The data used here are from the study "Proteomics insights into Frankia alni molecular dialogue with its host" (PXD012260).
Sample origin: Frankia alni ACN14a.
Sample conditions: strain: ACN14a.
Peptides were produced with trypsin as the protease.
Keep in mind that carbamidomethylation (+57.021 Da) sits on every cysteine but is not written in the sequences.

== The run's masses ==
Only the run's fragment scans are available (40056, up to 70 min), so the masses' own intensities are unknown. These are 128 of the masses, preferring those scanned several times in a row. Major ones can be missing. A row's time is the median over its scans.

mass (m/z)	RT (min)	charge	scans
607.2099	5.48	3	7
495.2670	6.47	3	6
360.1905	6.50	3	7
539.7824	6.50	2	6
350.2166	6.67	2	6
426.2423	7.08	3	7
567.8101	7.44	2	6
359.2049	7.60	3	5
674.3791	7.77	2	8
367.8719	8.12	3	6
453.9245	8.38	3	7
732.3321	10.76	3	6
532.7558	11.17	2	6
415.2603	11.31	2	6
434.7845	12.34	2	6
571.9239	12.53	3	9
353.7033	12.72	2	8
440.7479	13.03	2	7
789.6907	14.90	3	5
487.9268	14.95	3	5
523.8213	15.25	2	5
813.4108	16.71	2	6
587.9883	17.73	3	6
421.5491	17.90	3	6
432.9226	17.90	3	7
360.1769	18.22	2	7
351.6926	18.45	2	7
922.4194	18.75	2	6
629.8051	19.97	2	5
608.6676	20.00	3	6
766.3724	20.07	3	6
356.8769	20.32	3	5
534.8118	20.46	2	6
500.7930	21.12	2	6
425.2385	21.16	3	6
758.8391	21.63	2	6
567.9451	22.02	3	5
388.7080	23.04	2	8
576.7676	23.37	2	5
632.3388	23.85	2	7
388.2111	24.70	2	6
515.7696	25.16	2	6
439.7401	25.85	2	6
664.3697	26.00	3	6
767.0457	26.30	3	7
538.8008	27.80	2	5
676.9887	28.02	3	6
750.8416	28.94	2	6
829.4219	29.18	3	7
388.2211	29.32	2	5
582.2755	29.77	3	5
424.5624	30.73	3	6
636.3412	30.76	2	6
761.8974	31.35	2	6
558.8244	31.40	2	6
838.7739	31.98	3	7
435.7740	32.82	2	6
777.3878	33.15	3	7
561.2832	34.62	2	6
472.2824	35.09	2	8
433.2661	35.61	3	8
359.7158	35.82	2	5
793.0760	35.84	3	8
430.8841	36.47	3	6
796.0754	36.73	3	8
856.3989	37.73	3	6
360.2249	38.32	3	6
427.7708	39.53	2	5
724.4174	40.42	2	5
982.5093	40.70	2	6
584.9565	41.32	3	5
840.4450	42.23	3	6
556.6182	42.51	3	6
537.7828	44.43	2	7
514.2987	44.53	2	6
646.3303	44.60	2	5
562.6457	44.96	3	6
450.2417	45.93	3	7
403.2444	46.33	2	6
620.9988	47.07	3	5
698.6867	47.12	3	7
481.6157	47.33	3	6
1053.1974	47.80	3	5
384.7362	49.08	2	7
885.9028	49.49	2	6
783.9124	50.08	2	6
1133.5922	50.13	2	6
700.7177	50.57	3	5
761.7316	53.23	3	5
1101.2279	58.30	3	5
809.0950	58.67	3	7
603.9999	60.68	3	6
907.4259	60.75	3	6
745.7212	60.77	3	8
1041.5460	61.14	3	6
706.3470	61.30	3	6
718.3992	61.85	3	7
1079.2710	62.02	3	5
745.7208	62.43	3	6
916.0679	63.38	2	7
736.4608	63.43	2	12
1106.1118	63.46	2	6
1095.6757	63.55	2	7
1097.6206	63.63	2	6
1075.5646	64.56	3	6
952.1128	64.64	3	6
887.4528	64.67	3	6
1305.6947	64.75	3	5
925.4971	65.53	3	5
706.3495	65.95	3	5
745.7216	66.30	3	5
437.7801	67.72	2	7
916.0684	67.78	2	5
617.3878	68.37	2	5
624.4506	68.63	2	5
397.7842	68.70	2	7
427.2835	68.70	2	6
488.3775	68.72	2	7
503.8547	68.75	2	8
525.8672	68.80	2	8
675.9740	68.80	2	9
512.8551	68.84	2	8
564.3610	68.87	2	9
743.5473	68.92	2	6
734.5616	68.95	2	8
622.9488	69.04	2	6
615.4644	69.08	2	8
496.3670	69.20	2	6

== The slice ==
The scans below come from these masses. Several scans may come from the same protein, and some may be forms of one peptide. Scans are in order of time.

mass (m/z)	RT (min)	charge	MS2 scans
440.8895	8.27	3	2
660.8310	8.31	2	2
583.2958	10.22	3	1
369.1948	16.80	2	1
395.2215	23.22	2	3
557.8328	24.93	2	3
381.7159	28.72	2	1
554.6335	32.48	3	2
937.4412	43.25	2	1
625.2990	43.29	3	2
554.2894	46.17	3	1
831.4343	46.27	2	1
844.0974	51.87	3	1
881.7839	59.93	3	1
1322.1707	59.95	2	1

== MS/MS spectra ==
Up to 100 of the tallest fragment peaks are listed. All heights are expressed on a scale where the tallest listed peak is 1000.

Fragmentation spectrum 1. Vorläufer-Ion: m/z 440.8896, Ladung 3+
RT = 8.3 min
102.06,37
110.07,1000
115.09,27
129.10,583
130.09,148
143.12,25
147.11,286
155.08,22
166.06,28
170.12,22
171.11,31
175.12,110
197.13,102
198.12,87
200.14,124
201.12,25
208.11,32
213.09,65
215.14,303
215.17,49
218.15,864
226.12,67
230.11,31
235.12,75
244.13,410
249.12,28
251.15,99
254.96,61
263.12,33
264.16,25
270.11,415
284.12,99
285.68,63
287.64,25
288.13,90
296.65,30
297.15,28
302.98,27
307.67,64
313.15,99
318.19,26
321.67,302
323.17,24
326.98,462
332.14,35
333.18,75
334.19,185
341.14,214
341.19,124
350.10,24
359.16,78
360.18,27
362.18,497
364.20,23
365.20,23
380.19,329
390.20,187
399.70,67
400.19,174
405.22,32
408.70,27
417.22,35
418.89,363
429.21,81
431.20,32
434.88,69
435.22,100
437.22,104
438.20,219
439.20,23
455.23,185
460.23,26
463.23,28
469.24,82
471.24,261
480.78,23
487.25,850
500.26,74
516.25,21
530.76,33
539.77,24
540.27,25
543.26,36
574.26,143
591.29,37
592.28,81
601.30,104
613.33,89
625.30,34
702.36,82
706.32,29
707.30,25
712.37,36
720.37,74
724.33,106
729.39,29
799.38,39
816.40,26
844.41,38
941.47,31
Proposed peptide: ELHPDKNPGDAK 0.99
Protein: Chaperone protein DnaJ (dnaJ, Q0RBC2)
Peak identities:
102.06: a1
110.07: immonium H
129.10: y1-H2O
130.09: y1-NH3
147.11: y1
155.08: int PG
200.14: y2-H2O
201.12: y2-NH3
213.09: int PD
215.14: a2
218.15: y2
235.12: int HP
244.13: y5²⁺
251.15: int LH
270.11: int PGD
333.18: y3
341.14: int PGDA
360.18: y10³⁺
362.18: b3-H2O
365.20: y7²⁺
380.19: b3
390.20: y4
408.70: b7-H2O²⁺
434.88: precursor-H2O³⁺
435.22: precursor-H2O³⁺ 13C
455.23: int PDKN
463.23: int LHPD
469.24: y5-H2O
471.24: y9²⁺
487.25: y5
530.76: y10-H2O²⁺
539.77: y10²⁺
540.27: y10²⁺ 13C
543.26: b10-H2O²⁺
574.26: b5-H2O
592.28: b5
601.30: y6
702.36: b6-H2O
712.37: y7-NH3
720.37: b6
729.39: y7
816.40: b7-H2O
844.41: y8
941.47: y9

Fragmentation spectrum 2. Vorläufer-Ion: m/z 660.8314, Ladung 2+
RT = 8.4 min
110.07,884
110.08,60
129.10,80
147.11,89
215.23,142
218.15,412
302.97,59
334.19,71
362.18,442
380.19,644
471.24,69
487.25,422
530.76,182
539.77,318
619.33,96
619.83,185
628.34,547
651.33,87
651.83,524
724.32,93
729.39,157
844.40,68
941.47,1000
Same neutral mass as scan 1, in a different charge state and at about the same time. The peaks in common include that scan's b3, y1, y2, y5, y7, y9, y9²⁺ and y10²⁺.
Proposed peptide: ELHPDKNPGDAK 0.99
Protein: Chaperone protein DnaJ (dnaJ, Q0RBC2)
Peak identities:
110.07: immonium H
129.10: y1-H2O
147.11: y1
218.15: y2
362.18: b3-H2O
380.19: b3
471.24: y9²⁺
487.25: y5
530.76: y10-H2O²⁺
539.77: y10²⁺
651.83: precursor-H2O²⁺
729.39: y7
941.47: y9

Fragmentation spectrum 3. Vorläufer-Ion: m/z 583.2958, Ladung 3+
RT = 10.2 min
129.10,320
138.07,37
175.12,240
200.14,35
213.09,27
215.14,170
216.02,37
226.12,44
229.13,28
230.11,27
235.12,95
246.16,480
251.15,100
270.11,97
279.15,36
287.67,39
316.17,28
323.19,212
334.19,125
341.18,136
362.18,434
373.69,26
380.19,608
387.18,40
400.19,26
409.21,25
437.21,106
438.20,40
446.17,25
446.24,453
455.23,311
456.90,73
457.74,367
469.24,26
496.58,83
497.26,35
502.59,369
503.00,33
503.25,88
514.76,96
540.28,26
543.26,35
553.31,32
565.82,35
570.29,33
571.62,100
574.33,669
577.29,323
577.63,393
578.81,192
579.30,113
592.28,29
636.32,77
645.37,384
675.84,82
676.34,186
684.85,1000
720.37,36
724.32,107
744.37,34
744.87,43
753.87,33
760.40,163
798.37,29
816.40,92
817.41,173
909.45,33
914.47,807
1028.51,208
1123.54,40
Relative to scan 2, this peptide measures about 427.22 Da heavier. Shared peaks include scan 2's b3. Moved by the same mass, divided by the ion's charge: that scan's y1 to 574.33 (y5 here), y2 to 645.37 (y6 here), y5 to 914.47 (y9 here), y9²⁺ to 684.85 (y13²⁺ here).
Proposed peptide: ELHPDKNPGDAKAEAR 0.99
Protein: Chaperone protein DnaJ (dnaJ, Q0RBC2)
Peak identities:
175.12: y1
200.14: int AK
213.09: int PD
215.14: a2
229.13: y2-NH3
235.12: int HP
246.16: y2
251.15: int LH
270.11: int PGD
287.67: y5²⁺
323.19: y6²⁺
341.18: int PDK
362.18: b3-H2O
380.19: b3
409.21: y8²⁺
446.24: y4
455.23: int PDKN
456.90: y13³⁺
457.74: y9²⁺
469.24: int PGDAK
502.59: y14³⁺
514.76: y10²⁺
540.28: int PGDAKA
543.26: b10-H2O²⁺
570.29: y11-NH3²⁺
574.33: y5
577.29: precursor-H2O³⁺
577.63: precursor-NH3³⁺
578.81: y11²⁺
592.28: b5
636.32: y12²⁺
645.37: y6
675.84: y13-H2O²⁺
676.34: y13-NH3²⁺
684.85: y13²⁺
720.37: b6
744.37: y14-H2O²⁺
744.87: y14-NH3²⁺
760.40: y7
816.40: b7-H2O
817.41: y8
914.47: y9
1028.51: y10

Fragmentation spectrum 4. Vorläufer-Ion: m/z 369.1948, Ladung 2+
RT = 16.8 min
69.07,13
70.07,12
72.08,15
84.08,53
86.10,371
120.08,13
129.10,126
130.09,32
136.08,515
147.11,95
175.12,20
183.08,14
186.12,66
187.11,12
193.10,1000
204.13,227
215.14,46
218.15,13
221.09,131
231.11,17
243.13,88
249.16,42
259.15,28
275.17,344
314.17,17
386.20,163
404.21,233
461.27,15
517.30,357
Proposed peptide: GYIEAGK 0.99
Protein: Fumarate hydratase class II (fumC, Q0RCP9)
Peak identities:
84.08: immonium K-NH3
86.10: immonium L/I
129.10: y1-H2O
130.09: y1-NH3
136.08: immonium Y
147.11: y1
186.12: y2-H2O
187.11: y2-NH3
193.10: a2
204.13: y2
215.14: int IE-CO
221.09: b2
243.13: int IE
259.15: y5²⁺
275.17: y3
314.17: int IEA
386.20: y4-H2O
404.21: y4
517.30: y5

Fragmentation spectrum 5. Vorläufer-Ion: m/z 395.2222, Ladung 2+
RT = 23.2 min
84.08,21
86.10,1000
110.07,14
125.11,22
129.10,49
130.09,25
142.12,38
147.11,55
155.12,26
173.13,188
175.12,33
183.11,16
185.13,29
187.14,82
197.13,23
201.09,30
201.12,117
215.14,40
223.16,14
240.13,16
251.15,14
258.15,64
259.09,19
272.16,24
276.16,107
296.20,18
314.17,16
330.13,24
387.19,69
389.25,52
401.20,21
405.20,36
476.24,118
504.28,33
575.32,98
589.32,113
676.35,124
Proposed peptide: LSLAEEK 0.99
Protein: Fumarate hydratase class II (fumC, Q0RCP9)
Peak identities:
84.08: immonium K-NH3
86.10: immonium L/I
129.10: y1-H2O
130.09: y1-NH3
147.11: y1
173.13: a2
183.11: b2-H2O
185.13: int LA
201.12: b2
258.15: y2-H2O
259.09: int EE
272.16: int SLA
276.16: y2
296.20: b3-H2O
314.17: int LAE
330.13: int AEE
387.19: y3-H2O
401.20: int SLAE
405.20: y3
476.24: y4
589.32: y5
676.35: y6

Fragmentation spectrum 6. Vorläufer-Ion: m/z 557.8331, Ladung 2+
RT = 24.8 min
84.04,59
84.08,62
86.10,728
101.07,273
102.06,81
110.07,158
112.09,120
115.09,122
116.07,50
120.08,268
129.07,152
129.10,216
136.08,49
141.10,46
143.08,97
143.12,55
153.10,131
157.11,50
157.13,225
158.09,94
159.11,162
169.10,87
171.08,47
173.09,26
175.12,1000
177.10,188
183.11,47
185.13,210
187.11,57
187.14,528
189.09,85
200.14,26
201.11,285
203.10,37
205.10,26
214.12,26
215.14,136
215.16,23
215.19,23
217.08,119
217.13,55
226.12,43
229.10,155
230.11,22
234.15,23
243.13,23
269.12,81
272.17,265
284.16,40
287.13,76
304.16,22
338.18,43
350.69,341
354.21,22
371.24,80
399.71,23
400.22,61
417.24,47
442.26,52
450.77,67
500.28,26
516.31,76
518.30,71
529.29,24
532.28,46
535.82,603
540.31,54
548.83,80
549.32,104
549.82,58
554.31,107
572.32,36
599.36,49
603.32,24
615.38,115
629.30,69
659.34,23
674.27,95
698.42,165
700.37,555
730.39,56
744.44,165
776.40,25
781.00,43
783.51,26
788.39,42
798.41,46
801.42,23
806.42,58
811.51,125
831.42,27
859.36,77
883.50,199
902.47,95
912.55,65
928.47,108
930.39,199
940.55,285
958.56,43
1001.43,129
Proposed peptide: TIREVVIER 0.99
Protein: Fumarate hydratase class II (fumC, Q0RCP9)
Peak identities:
84.04: immonium E-H2O
86.10: immonium L/I
102.06: immonium E
112.09: immonium R-NH3
157.11: y1-H2O
158.09: y1-NH3
175.12: y1
187.14: a2
215.14: b2
287.13: y2-NH3
304.16: y2
354.21: b3-NH3
371.24: b3
400.22: y3-NH3
417.24: y3
442.26: y7-NH3²⁺
450.77: y7²⁺
500.28: b4
516.31: y4
548.83: precursor-H2O²⁺
549.32: precursor-NH3²⁺
599.36: b5
615.38: y5
698.42: b6
783.51: a7
811.51: b7
883.50: y7-NH3
912.55: a8
940.55: b8

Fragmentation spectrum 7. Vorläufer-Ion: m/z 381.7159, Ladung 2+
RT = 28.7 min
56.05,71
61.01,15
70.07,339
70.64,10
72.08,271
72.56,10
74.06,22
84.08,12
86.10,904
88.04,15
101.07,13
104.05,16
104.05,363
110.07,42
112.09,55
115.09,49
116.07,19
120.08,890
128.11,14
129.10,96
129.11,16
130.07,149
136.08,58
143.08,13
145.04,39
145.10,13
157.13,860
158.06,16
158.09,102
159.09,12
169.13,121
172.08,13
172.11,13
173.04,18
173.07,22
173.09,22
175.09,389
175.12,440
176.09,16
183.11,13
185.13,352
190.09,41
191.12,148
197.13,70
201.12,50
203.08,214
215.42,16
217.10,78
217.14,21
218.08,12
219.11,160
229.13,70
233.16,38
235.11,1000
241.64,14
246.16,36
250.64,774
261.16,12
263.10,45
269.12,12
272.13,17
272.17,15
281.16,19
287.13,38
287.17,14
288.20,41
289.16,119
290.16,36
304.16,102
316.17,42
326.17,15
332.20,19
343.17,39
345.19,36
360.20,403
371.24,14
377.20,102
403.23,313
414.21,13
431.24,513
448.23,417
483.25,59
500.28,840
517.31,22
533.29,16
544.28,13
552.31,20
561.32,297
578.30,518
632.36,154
Proposed peptide: ALFAAGGR 0.99
Protein: Chaperone protein DnaJ (dnaJ, Q0RBC2)
Peak identities:
86.10: immonium L/I
112.09: immonium R-NH3
115.09: int AA-CO
120.08: immonium F
129.11: immonium R
143.08: int AA
157.13: a2
158.09: y1-NH3
175.12: y1
185.13: b2
191.12: int FA-CO
219.11: int FA
233.16: int LF-CO
261.16: int LF
272.13: y3-NH3
289.16: y3
332.20: b3
343.17: y4-NH3
360.20: y4
403.23: b4
414.21: y5-NH3
431.24: y5
578.30: y6
Likely also present: MAIAMAR (2+), giving b2 203.08, y2 246.16, b3 316.17, y3 377.20, y4 448.23, y5 561.32, y6 632.36

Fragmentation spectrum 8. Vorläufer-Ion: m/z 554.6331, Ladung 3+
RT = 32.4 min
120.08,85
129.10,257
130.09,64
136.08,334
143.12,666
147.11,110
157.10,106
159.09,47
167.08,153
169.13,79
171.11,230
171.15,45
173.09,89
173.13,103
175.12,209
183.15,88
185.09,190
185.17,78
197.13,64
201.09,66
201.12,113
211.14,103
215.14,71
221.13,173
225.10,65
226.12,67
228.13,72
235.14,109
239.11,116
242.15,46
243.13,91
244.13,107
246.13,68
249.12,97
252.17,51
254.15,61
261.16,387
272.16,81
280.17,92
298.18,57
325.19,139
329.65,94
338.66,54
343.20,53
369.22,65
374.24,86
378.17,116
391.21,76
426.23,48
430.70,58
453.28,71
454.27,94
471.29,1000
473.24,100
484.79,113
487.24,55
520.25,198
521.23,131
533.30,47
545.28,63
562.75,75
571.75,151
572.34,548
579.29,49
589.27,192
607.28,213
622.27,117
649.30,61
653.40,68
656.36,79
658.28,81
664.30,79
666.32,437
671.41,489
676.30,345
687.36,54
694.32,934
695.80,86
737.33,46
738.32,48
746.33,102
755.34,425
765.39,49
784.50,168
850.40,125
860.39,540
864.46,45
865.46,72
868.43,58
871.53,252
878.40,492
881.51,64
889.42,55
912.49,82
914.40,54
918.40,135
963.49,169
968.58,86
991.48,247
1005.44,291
Proposed peptide: RYAESSPSIVTPLNK 0.99
Protein: Fumarate hydratase class II (fumC, Q0RCP9)
Peak identities:
129.10: y1-H2O
130.09: y1-NH3
136.08: immonium Y
147.11: y1
157.10: int SP-CO
167.08: int SP-H2O
173.09: int AE-CO
173.13: int SI-CO
183.15: int PL-CO
185.09: int SP
201.09: int AE
201.12: int SI
211.14: int PL
228.13: int LN
244.13: y2-NH3
261.16: y2
280.17: int PSI-H2O
298.18: int PSI
325.19: int PLN
338.66: b6-H2O²⁺
374.24: y3
391.21: b3
426.23: int TPLN
430.70: b8-H2O²⁺
453.28: y4-H2O
454.27: y4-NH3
471.29: y4
484.79: y9²⁺
487.24: b9-H2O²⁺
520.25: b4
572.34: y5
579.29: a5
589.27: b5-H2O
607.28: b5
653.40: y6-H2O
666.32: a6
671.41: y6
676.30: b6-H2O
694.32: b6
784.50: y7
850.40: a8
860.39: b8-H2O
871.53: y8
878.40: b8
963.49: a9
968.58: y9
991.48: b9

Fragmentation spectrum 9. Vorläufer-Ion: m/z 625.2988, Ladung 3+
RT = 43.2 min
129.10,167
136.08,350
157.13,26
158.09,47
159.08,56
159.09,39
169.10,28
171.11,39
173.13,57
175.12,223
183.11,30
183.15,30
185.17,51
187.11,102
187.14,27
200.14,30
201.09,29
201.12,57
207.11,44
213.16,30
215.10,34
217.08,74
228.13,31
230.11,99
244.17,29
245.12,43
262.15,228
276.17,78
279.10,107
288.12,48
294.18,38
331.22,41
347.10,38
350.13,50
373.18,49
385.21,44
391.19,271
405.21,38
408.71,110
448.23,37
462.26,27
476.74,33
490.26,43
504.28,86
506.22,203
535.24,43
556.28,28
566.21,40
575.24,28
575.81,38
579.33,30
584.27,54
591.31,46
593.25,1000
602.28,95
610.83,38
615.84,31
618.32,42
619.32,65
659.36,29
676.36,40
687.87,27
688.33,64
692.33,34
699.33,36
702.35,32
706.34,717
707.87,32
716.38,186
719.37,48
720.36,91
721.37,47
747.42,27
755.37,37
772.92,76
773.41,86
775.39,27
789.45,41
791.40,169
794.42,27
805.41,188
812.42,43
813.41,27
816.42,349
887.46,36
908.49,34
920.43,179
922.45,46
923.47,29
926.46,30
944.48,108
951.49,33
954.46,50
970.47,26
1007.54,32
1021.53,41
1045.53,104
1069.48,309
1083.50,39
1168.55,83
Proposed peptide: FKEVSEAYDVLSDESR 0.98
Protein: Chaperone protein DnaJ (dnaJ, Q0RBC2)
Peak identities:
136.08: immonium Y
158.09: y1-NH3
169.10: int VS-H2O
173.13: int LS-CO
175.12: y1
183.11: int LS-H2O
185.17: int VL-CO
187.11: int VS
201.09: int EA
201.12: int LS
213.16: int VL
215.10: int DV
217.08: int SE
245.12: y2-NH3
262.15: y2
276.17: b2
279.10: int YD
288.12: int SEA
373.18: y3-H2O
391.19: y3
405.21: b3
504.28: b4
506.22: y4
535.24: b9²⁺
575.24: y5-H2O
591.31: b5
593.25: y5
688.33: y6-H2O
702.35: b6-H2O
706.34: y6
720.36: b6
791.40: b7
805.41: y7
920.43: y8
926.46: a8
954.46: b8
1069.48: b9
1083.50: y9
1168.55: b10

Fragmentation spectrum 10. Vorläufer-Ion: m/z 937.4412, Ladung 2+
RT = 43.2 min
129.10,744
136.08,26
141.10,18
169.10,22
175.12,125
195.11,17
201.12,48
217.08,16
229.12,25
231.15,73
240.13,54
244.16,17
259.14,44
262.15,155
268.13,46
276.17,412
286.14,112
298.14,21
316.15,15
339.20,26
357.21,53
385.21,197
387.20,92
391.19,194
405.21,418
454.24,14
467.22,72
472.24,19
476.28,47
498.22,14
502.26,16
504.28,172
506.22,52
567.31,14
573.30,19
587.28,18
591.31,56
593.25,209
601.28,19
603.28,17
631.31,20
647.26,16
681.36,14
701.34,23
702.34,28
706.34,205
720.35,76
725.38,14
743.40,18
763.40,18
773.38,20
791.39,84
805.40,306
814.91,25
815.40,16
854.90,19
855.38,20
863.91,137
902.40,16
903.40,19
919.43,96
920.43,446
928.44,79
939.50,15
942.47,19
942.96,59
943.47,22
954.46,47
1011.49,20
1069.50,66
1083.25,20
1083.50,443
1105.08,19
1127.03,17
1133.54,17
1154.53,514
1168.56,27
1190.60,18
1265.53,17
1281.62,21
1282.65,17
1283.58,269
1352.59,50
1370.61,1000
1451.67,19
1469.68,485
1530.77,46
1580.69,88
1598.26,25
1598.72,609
The same neutral mass as scan 9, at another charge and at about the same time. Recurring here: that scan's y2, y3, y4, y5, y6, y7, y8 and y9.
Proposed peptide: FKEVSEAYDVLSDESR 0.99
Protein: Chaperone protein DnaJ (dnaJ, Q0RBC2)
Peak identities:
136.08: immonium Y
175.12: y1
201.12: int LS
217.08: int SE
229.12: int EV
259.14: b2-NH3
262.15: y2
276.17: b2
316.15: int EVS
339.20: int KEV-H2O
357.21: int KEV
387.20: b3-H2O
391.19: y3
405.21: b3
476.28: a4
504.28: b4
506.22: y4
573.30: b5-H2O
593.25: y5
706.34: y6
720.35: b6
763.40: a7
773.38: b7-H2O
791.39: b7
805.40: y7
854.90: y15-H2O²⁺
863.91: y15²⁺
903.40: y8-NH3
920.43: y8
928.44: precursor-H2O²⁺
954.46: b8
1083.50: y9
1154.53: y10
1168.56: b10
1283.58: y11
1352.59: y12-H2O
1370.61: y12
1451.67: y13-H2O
1469.68: y13
1598.72: y14

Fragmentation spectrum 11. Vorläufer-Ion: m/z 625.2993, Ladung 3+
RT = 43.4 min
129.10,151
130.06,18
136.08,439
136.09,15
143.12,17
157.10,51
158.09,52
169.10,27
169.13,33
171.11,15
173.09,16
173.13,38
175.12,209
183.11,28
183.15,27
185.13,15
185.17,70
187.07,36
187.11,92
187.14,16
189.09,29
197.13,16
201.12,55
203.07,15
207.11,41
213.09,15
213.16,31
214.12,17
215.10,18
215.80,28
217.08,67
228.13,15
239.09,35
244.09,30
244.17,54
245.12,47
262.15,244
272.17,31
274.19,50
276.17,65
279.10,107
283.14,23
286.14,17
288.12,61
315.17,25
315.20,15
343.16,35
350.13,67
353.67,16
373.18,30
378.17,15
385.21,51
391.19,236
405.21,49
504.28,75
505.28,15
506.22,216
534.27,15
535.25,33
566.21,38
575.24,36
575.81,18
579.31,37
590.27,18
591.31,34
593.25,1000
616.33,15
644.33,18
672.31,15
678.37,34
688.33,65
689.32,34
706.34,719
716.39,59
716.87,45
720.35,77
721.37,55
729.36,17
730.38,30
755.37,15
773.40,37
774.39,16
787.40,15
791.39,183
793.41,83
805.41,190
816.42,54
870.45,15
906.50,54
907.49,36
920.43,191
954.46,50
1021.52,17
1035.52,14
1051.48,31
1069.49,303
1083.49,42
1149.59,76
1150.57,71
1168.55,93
Same precursor as scan 9 and at about the same time. The peaks in common include scan 9's y2, y3, y4, y5, y6, y7, y8 and y9.
Proposed peptide: FKEVSEAYDVLSDESR 0.98
Protein: Chaperone protein DnaJ (dnaJ, Q0RBC2)
Peak identities:
136.08: immonium Y
158.09: y1-NH3
169.10: int VS-H2O
173.13: int LS-CO
175.12: y1
183.11: int LS-H2O
185.17: int VL-CO
187.11: int VS
189.09: int SE-CO
201.12: int LS
203.07: int SD
213.16: int VL
215.10: int DV
217.08: int SE
245.12: y2-NH3
262.15: y2
276.17: b2
279.10: int YD
288.12: int SEA
350.13: int AYD
353.67: y6²⁺
373.18: y3-H2O
378.17: int YDV
391.19: y3
405.21: b3
504.28: b4
506.22: y4
535.25: b9²⁺
575.24: y5-H2O
591.31: b5
593.25: y5
688.33: y6-H2O
706.34: y6
720.35: b6
787.40: y7-H2O
791.39: b7
805.41: y7
920.43: y8
954.46: b8
1051.48: b9-H2O
1069.49: b9
1083.49: y9
1168.55: b10

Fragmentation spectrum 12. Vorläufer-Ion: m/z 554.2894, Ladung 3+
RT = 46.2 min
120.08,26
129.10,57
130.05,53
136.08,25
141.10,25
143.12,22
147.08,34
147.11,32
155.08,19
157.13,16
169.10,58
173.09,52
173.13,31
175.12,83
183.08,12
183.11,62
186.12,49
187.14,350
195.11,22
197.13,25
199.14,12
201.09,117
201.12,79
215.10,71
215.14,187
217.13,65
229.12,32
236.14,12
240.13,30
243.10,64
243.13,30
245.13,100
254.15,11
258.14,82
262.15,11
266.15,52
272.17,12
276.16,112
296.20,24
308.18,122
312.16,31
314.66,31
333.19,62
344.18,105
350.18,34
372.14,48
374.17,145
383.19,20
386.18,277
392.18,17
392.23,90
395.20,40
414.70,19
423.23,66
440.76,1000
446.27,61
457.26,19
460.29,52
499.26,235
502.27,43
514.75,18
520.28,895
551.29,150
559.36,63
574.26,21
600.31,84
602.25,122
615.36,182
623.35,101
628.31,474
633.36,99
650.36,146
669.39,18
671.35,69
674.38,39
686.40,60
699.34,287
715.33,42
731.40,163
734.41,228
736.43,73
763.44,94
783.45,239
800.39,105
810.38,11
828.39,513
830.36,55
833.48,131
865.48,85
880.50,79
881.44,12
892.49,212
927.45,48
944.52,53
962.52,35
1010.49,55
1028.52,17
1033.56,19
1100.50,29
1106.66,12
Proposed peptide: RGGDIEAEVTIPFEK 0.99
Protein: Chaperone protein DnaJ (dnaJ, Q0RBC2)
Peak identities:
120.08: immonium F
129.10: y1-H2O
147.11: y1
173.09: int EA-CO
173.13: int VT-CO
183.08: int EA-H2O
183.11: int VT-H2O
201.09: int EA
201.12: int VT
217.13: int PF-CO
229.12: int DI
243.13: int IE
245.13: int PF
258.14: y2-H2O
276.16: y2
314.66: b6²⁺
350.18: b7²⁺
374.17: int PFE
386.18: b4
414.70: b8²⁺
423.23: y3
499.26: b5
502.27: y4-H2O
514.75: b10²⁺
520.28: y4
600.31: a6
628.31: b6
633.36: y5
671.35: a7
699.34: b7
734.41: y6
800.39: a8
810.38: b8-H2O
828.39: b8
833.48: y7
927.45: b9
944.52: y8-H2O
962.52: y8
1010.49: b10-H2O
1033.56: y9
Likely also present: TLEIVGVGYR (2+), giving y1 175.12, b2 215.14, b3 344.18, y3 395.20, b4 457.26, y5 551.29, y6 650.36, y7 763.44, y8 892.49

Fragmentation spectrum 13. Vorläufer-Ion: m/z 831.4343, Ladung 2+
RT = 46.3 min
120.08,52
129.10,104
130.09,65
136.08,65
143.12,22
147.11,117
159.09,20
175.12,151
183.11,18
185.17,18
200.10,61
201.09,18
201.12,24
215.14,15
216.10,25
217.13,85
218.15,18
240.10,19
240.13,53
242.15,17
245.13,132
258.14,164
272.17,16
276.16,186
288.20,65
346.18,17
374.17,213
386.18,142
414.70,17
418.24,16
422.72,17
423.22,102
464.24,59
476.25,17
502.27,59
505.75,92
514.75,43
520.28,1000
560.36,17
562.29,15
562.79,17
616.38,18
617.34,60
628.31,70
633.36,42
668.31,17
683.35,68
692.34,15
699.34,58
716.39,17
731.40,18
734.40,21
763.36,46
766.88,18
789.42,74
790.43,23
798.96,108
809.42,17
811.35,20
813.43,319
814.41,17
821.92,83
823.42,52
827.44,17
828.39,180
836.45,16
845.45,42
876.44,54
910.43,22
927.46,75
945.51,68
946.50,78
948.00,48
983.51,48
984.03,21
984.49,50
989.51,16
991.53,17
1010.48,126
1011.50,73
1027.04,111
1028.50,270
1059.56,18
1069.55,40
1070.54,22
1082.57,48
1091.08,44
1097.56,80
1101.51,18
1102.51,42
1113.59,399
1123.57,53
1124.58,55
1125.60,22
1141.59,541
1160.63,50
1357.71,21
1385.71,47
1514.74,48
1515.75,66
Proposed peptide: RGGDIEAEVTIPFEK isolated at M+1 0.99
Protein: Chaperone protein DnaJ (dnaJ, Q0RBC2)
Peak identities:
120.08: immonium F
129.10: y1-H2O
130.09: y1-NH3
147.11: y1
183.11: int VT-H2O
201.09: int EA
201.12: int VT
215.14: int TI
217.13: int PF-CO
245.13: int PF
258.14: y2-H2O
276.16: y2
374.17: int PFE
386.18: b4
414.70: b8²⁺
423.22: y3
502.27: y4-H2O
505.75: b10-H2O²⁺
514.75: b10²⁺
520.28: y4
562.29: b11-H2O²⁺
562.79: b11-H2O²⁺ 13C
628.31: b6
633.36: y5
699.34: b7
734.40: y6
811.35: b8-NH3
821.92: precursor-H2O²⁺
828.39: b8
910.43: b9-NH3
927.46: b9
1010.48: b10-H2O
1028.50: b10
1113.59: a11
1123.57: b11-H2O
1124.58: b11-H2O 13C
1141.59: b11
1357.71: a13
1385.71: b13
1514.74: b14
1515.75: b14 13C

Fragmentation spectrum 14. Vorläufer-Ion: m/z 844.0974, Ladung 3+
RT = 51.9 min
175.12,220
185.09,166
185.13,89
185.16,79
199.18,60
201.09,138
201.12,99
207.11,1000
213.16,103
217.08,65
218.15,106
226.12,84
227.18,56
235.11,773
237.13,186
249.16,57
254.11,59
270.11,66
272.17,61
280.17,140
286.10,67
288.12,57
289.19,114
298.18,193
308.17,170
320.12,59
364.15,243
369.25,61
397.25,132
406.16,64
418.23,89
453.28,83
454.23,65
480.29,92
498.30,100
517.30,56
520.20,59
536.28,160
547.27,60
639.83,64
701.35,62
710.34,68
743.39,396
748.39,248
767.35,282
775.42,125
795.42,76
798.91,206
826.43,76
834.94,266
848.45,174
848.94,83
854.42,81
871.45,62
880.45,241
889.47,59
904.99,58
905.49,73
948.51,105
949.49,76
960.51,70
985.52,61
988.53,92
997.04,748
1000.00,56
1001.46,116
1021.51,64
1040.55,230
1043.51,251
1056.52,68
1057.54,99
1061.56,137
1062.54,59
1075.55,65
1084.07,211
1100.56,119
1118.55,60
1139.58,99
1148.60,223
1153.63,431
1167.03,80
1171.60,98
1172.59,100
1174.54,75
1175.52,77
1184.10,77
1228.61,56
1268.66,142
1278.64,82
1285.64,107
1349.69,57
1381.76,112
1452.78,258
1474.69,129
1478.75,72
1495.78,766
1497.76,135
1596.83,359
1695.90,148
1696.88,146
Proposed peptide: YAESSPSIVTPLNKYIGYEEAAK 0.99
Protein: Fumarate hydratase class II (fumC, Q0RCP9)
Peak identities:
185.09: int SP
185.16: int IV-CO
201.09: int AE
201.12: y2-NH3
207.11: a2
213.16: int IV
217.08: int ES
218.15: y2
235.11: b2
270.11: int AES-H2O
280.17: int PSI-H2O
288.12: int AES
289.19: y3
298.18: int PSI
364.15: b3
418.23: y4
453.28: int PLNK
520.20: b5-H2O
547.27: y5
710.34: y6
748.39: y13²⁺
767.35: y7
798.91: y14²⁺
848.45: y15²⁺
880.45: y8
904.99: y16²⁺
905.49: y16²⁺ 13C
948.51: y17²⁺
988.53: y18-NH3²⁺
997.04: y18²⁺
1040.55: y19²⁺
1043.51: y9
1075.55: y20-NH3²⁺
1084.07: y20²⁺
1139.58: y21-H2O²⁺
1148.60: y21²⁺
1171.60: y10
1184.10: y22²⁺
1285.64: y11
1478.75: y13-NH3
1495.78: y13
1596.83: y14
1695.90: y15
Likely also present: VHALDPDQLAAAVAAAR (2+), giving y1 175.12, b2 237.13, b3 308.17, b5 536.28, y12 1153.63, y13 1268.66, y15 1452.78

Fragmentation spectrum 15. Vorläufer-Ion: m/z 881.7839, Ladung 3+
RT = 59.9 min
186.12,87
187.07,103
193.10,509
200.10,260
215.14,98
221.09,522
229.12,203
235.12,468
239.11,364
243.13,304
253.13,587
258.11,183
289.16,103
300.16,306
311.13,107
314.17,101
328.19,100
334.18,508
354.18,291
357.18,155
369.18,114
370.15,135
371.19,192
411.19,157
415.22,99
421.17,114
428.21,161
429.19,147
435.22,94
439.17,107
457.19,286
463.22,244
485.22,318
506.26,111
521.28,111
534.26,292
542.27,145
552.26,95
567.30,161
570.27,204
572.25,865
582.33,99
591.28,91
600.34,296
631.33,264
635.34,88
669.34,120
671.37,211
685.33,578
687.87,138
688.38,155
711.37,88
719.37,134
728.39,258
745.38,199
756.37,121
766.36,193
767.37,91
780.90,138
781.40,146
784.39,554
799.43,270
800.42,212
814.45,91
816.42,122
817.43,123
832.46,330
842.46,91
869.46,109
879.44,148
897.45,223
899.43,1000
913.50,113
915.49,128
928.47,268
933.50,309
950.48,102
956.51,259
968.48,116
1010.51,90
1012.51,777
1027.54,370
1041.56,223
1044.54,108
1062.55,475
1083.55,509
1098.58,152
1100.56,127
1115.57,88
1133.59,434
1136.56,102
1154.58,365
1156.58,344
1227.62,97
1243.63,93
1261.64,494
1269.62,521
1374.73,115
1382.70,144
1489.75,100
Proposed peptide: GYIEAGKLTEAQLDAALDVLSMTHP 0.99
Protein: Fumarate hydratase class II (fumC, Q0RCP9)
Peak identities:
186.12: int GK
187.07: int DA
193.10: a2
200.10: int AQ
215.14: int LT
221.09: b2
229.12: int LD
235.12: y2-H2O
239.11: int TH
243.13: int IE
253.13: y2
258.11: int EAG
300.16: int LDA
314.17: int IEA
328.19: int LDV
334.18: b3
354.18: y3
357.18: int QLD
370.15: int MTH
371.19: int IEAG
415.22: int LTEA
428.21: int AQLD
435.22: a4
457.19: int SMTH
463.22: b4
485.22: y4
506.26: a5
534.26: b5
542.27: y10²⁺
567.30: b11²⁺
572.25: y5
591.28: b6
631.33: b12²⁺
685.33: y6
687.87: b13²⁺
719.37: b7
745.38: b14²⁺
780.90: b15²⁺
781.40: b15²⁺ 13C
814.45: b8-H2O
816.42: b16²⁺
832.46: b8
899.43: y8
915.49: b9-H2O
933.50: b9
1012.51: y9
1027.54: b20-H2O²⁺
1044.54: b10-H2O
1062.55: b10
1083.55: y10
1115.57: b11-H2O
1133.59: b11
1154.58: y11
1243.63: b12-H2O
1261.64: b12
1269.62: y12
1374.73: b13
1382.70: y13
1489.75: b14

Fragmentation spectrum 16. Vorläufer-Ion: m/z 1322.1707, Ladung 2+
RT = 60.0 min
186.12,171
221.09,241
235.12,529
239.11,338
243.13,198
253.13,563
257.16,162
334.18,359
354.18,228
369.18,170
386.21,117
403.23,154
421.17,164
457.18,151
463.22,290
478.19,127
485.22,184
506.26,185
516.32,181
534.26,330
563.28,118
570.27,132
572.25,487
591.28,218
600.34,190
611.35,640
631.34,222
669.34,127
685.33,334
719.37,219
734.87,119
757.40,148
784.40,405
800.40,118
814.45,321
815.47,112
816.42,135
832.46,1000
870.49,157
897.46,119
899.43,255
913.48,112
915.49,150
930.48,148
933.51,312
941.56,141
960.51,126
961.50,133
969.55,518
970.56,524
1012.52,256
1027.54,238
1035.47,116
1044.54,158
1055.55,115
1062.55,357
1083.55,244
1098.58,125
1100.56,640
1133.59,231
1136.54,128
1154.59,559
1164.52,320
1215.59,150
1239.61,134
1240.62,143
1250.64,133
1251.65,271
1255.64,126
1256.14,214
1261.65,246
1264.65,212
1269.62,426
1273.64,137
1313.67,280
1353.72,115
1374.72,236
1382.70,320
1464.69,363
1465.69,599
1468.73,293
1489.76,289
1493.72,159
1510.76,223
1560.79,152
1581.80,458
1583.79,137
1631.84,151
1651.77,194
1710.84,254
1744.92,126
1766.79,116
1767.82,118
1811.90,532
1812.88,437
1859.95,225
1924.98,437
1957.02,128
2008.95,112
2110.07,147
Same neutral mass as scan 15, at another charge and at about the same time. Recurring here: that scan's y5, y6, y8, y9, y10, y11, y12 and y13.
Proposed peptide: GYIEAGKLTEAQLDAALDVLSMTHP 0.99
Protein: Fumarate hydratase class II (fumC, Q0RCP9)
Peak identities:
186.12: int GK
221.09: b2
235.12: y2-H2O
239.11: int TH
243.13: int IE
253.13: y2
257.16: int AGK
334.18: b3
354.18: y3
386.21: int EAGK
463.22: b4
485.22: y4
506.26: a5
534.26: b5
563.28: a6
572.25: y5
591.28: b6
685.33: y6
719.37: b7
784.40: y7
814.45: b8-H2O
816.42: b16²⁺
832.46: b8
899.43: y8
915.49: b9-H2O
930.48: b18²⁺
933.51: b9
1012.52: y9
1027.54: b20-H2O²⁺
1044.54: b10-H2O
1055.55: y20²⁺
1062.55: b10
1083.55: y10
1133.59: b11
1154.59: y11
1255.64: b24-H2O²⁺
1256.14: b24-NH3²⁺
1261.65: b12
1264.65: b24²⁺
1269.62: y12
1313.67: precursor-NH3²⁺
1374.72: b13
1382.70: y13
1489.76: b14
1493.72: y14-NH3
1510.76: y14
1560.79: b15
1581.80: y15
1631.84: b16
1710.84: y16
1744.92: b17
1811.90: y17
1859.95: b18
1924.98: y18
2110.07: y20

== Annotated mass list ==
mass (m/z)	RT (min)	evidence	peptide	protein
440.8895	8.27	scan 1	ELHPDKNPGDAK	dnaJ
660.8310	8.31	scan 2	ELHPDKNPGDAK	dnaJ
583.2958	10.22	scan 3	ELHPDKNPGDAKAEAR	dnaJ
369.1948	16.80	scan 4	GYIEAGK	fumC
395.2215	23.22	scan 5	LSLAEEK	fumC
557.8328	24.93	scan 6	TIREVVIER	fumC
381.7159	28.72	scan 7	ALFAAGGR	dnaJ
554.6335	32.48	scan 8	RYAESSPSIVTPLNK	fumC
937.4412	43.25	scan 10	FKEVSEAYDVLSDESR	dnaJ
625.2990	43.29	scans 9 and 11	FKEVSEAYDVLSDESR	dnaJ
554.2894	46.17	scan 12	RGGDIEAEVTIPFEK	dnaJ
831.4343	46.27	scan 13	RGGDIEAEVTIPFEK isolated at M+1	dnaJ
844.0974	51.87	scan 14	YAESSPSIVTPLNKYIGYEEAAK	fumC
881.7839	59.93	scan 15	GYIEAGKLTEAQLDAALDVLSMTHP	fumC
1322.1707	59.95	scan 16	GYIEAGKLTEAQLDAALDVLSMTHP	fumC

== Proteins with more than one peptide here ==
- Scans 1, 2, 3, 7, 9, 10, 11, 12 and 13: 5 peptides of Chaperone protein DnaJ (dnaJ, Q0RBC2). These scans cover residues 36-67, 76-83 and 148-162 of its 399 residues.
- Scans 4, 5, 6, 8, 14, 15 and 16: 6 peptides of Fumarate hydratase class II (fumC, Q0RCP9). These scans cover residues 413-436 and 440-480 of its 480 residues.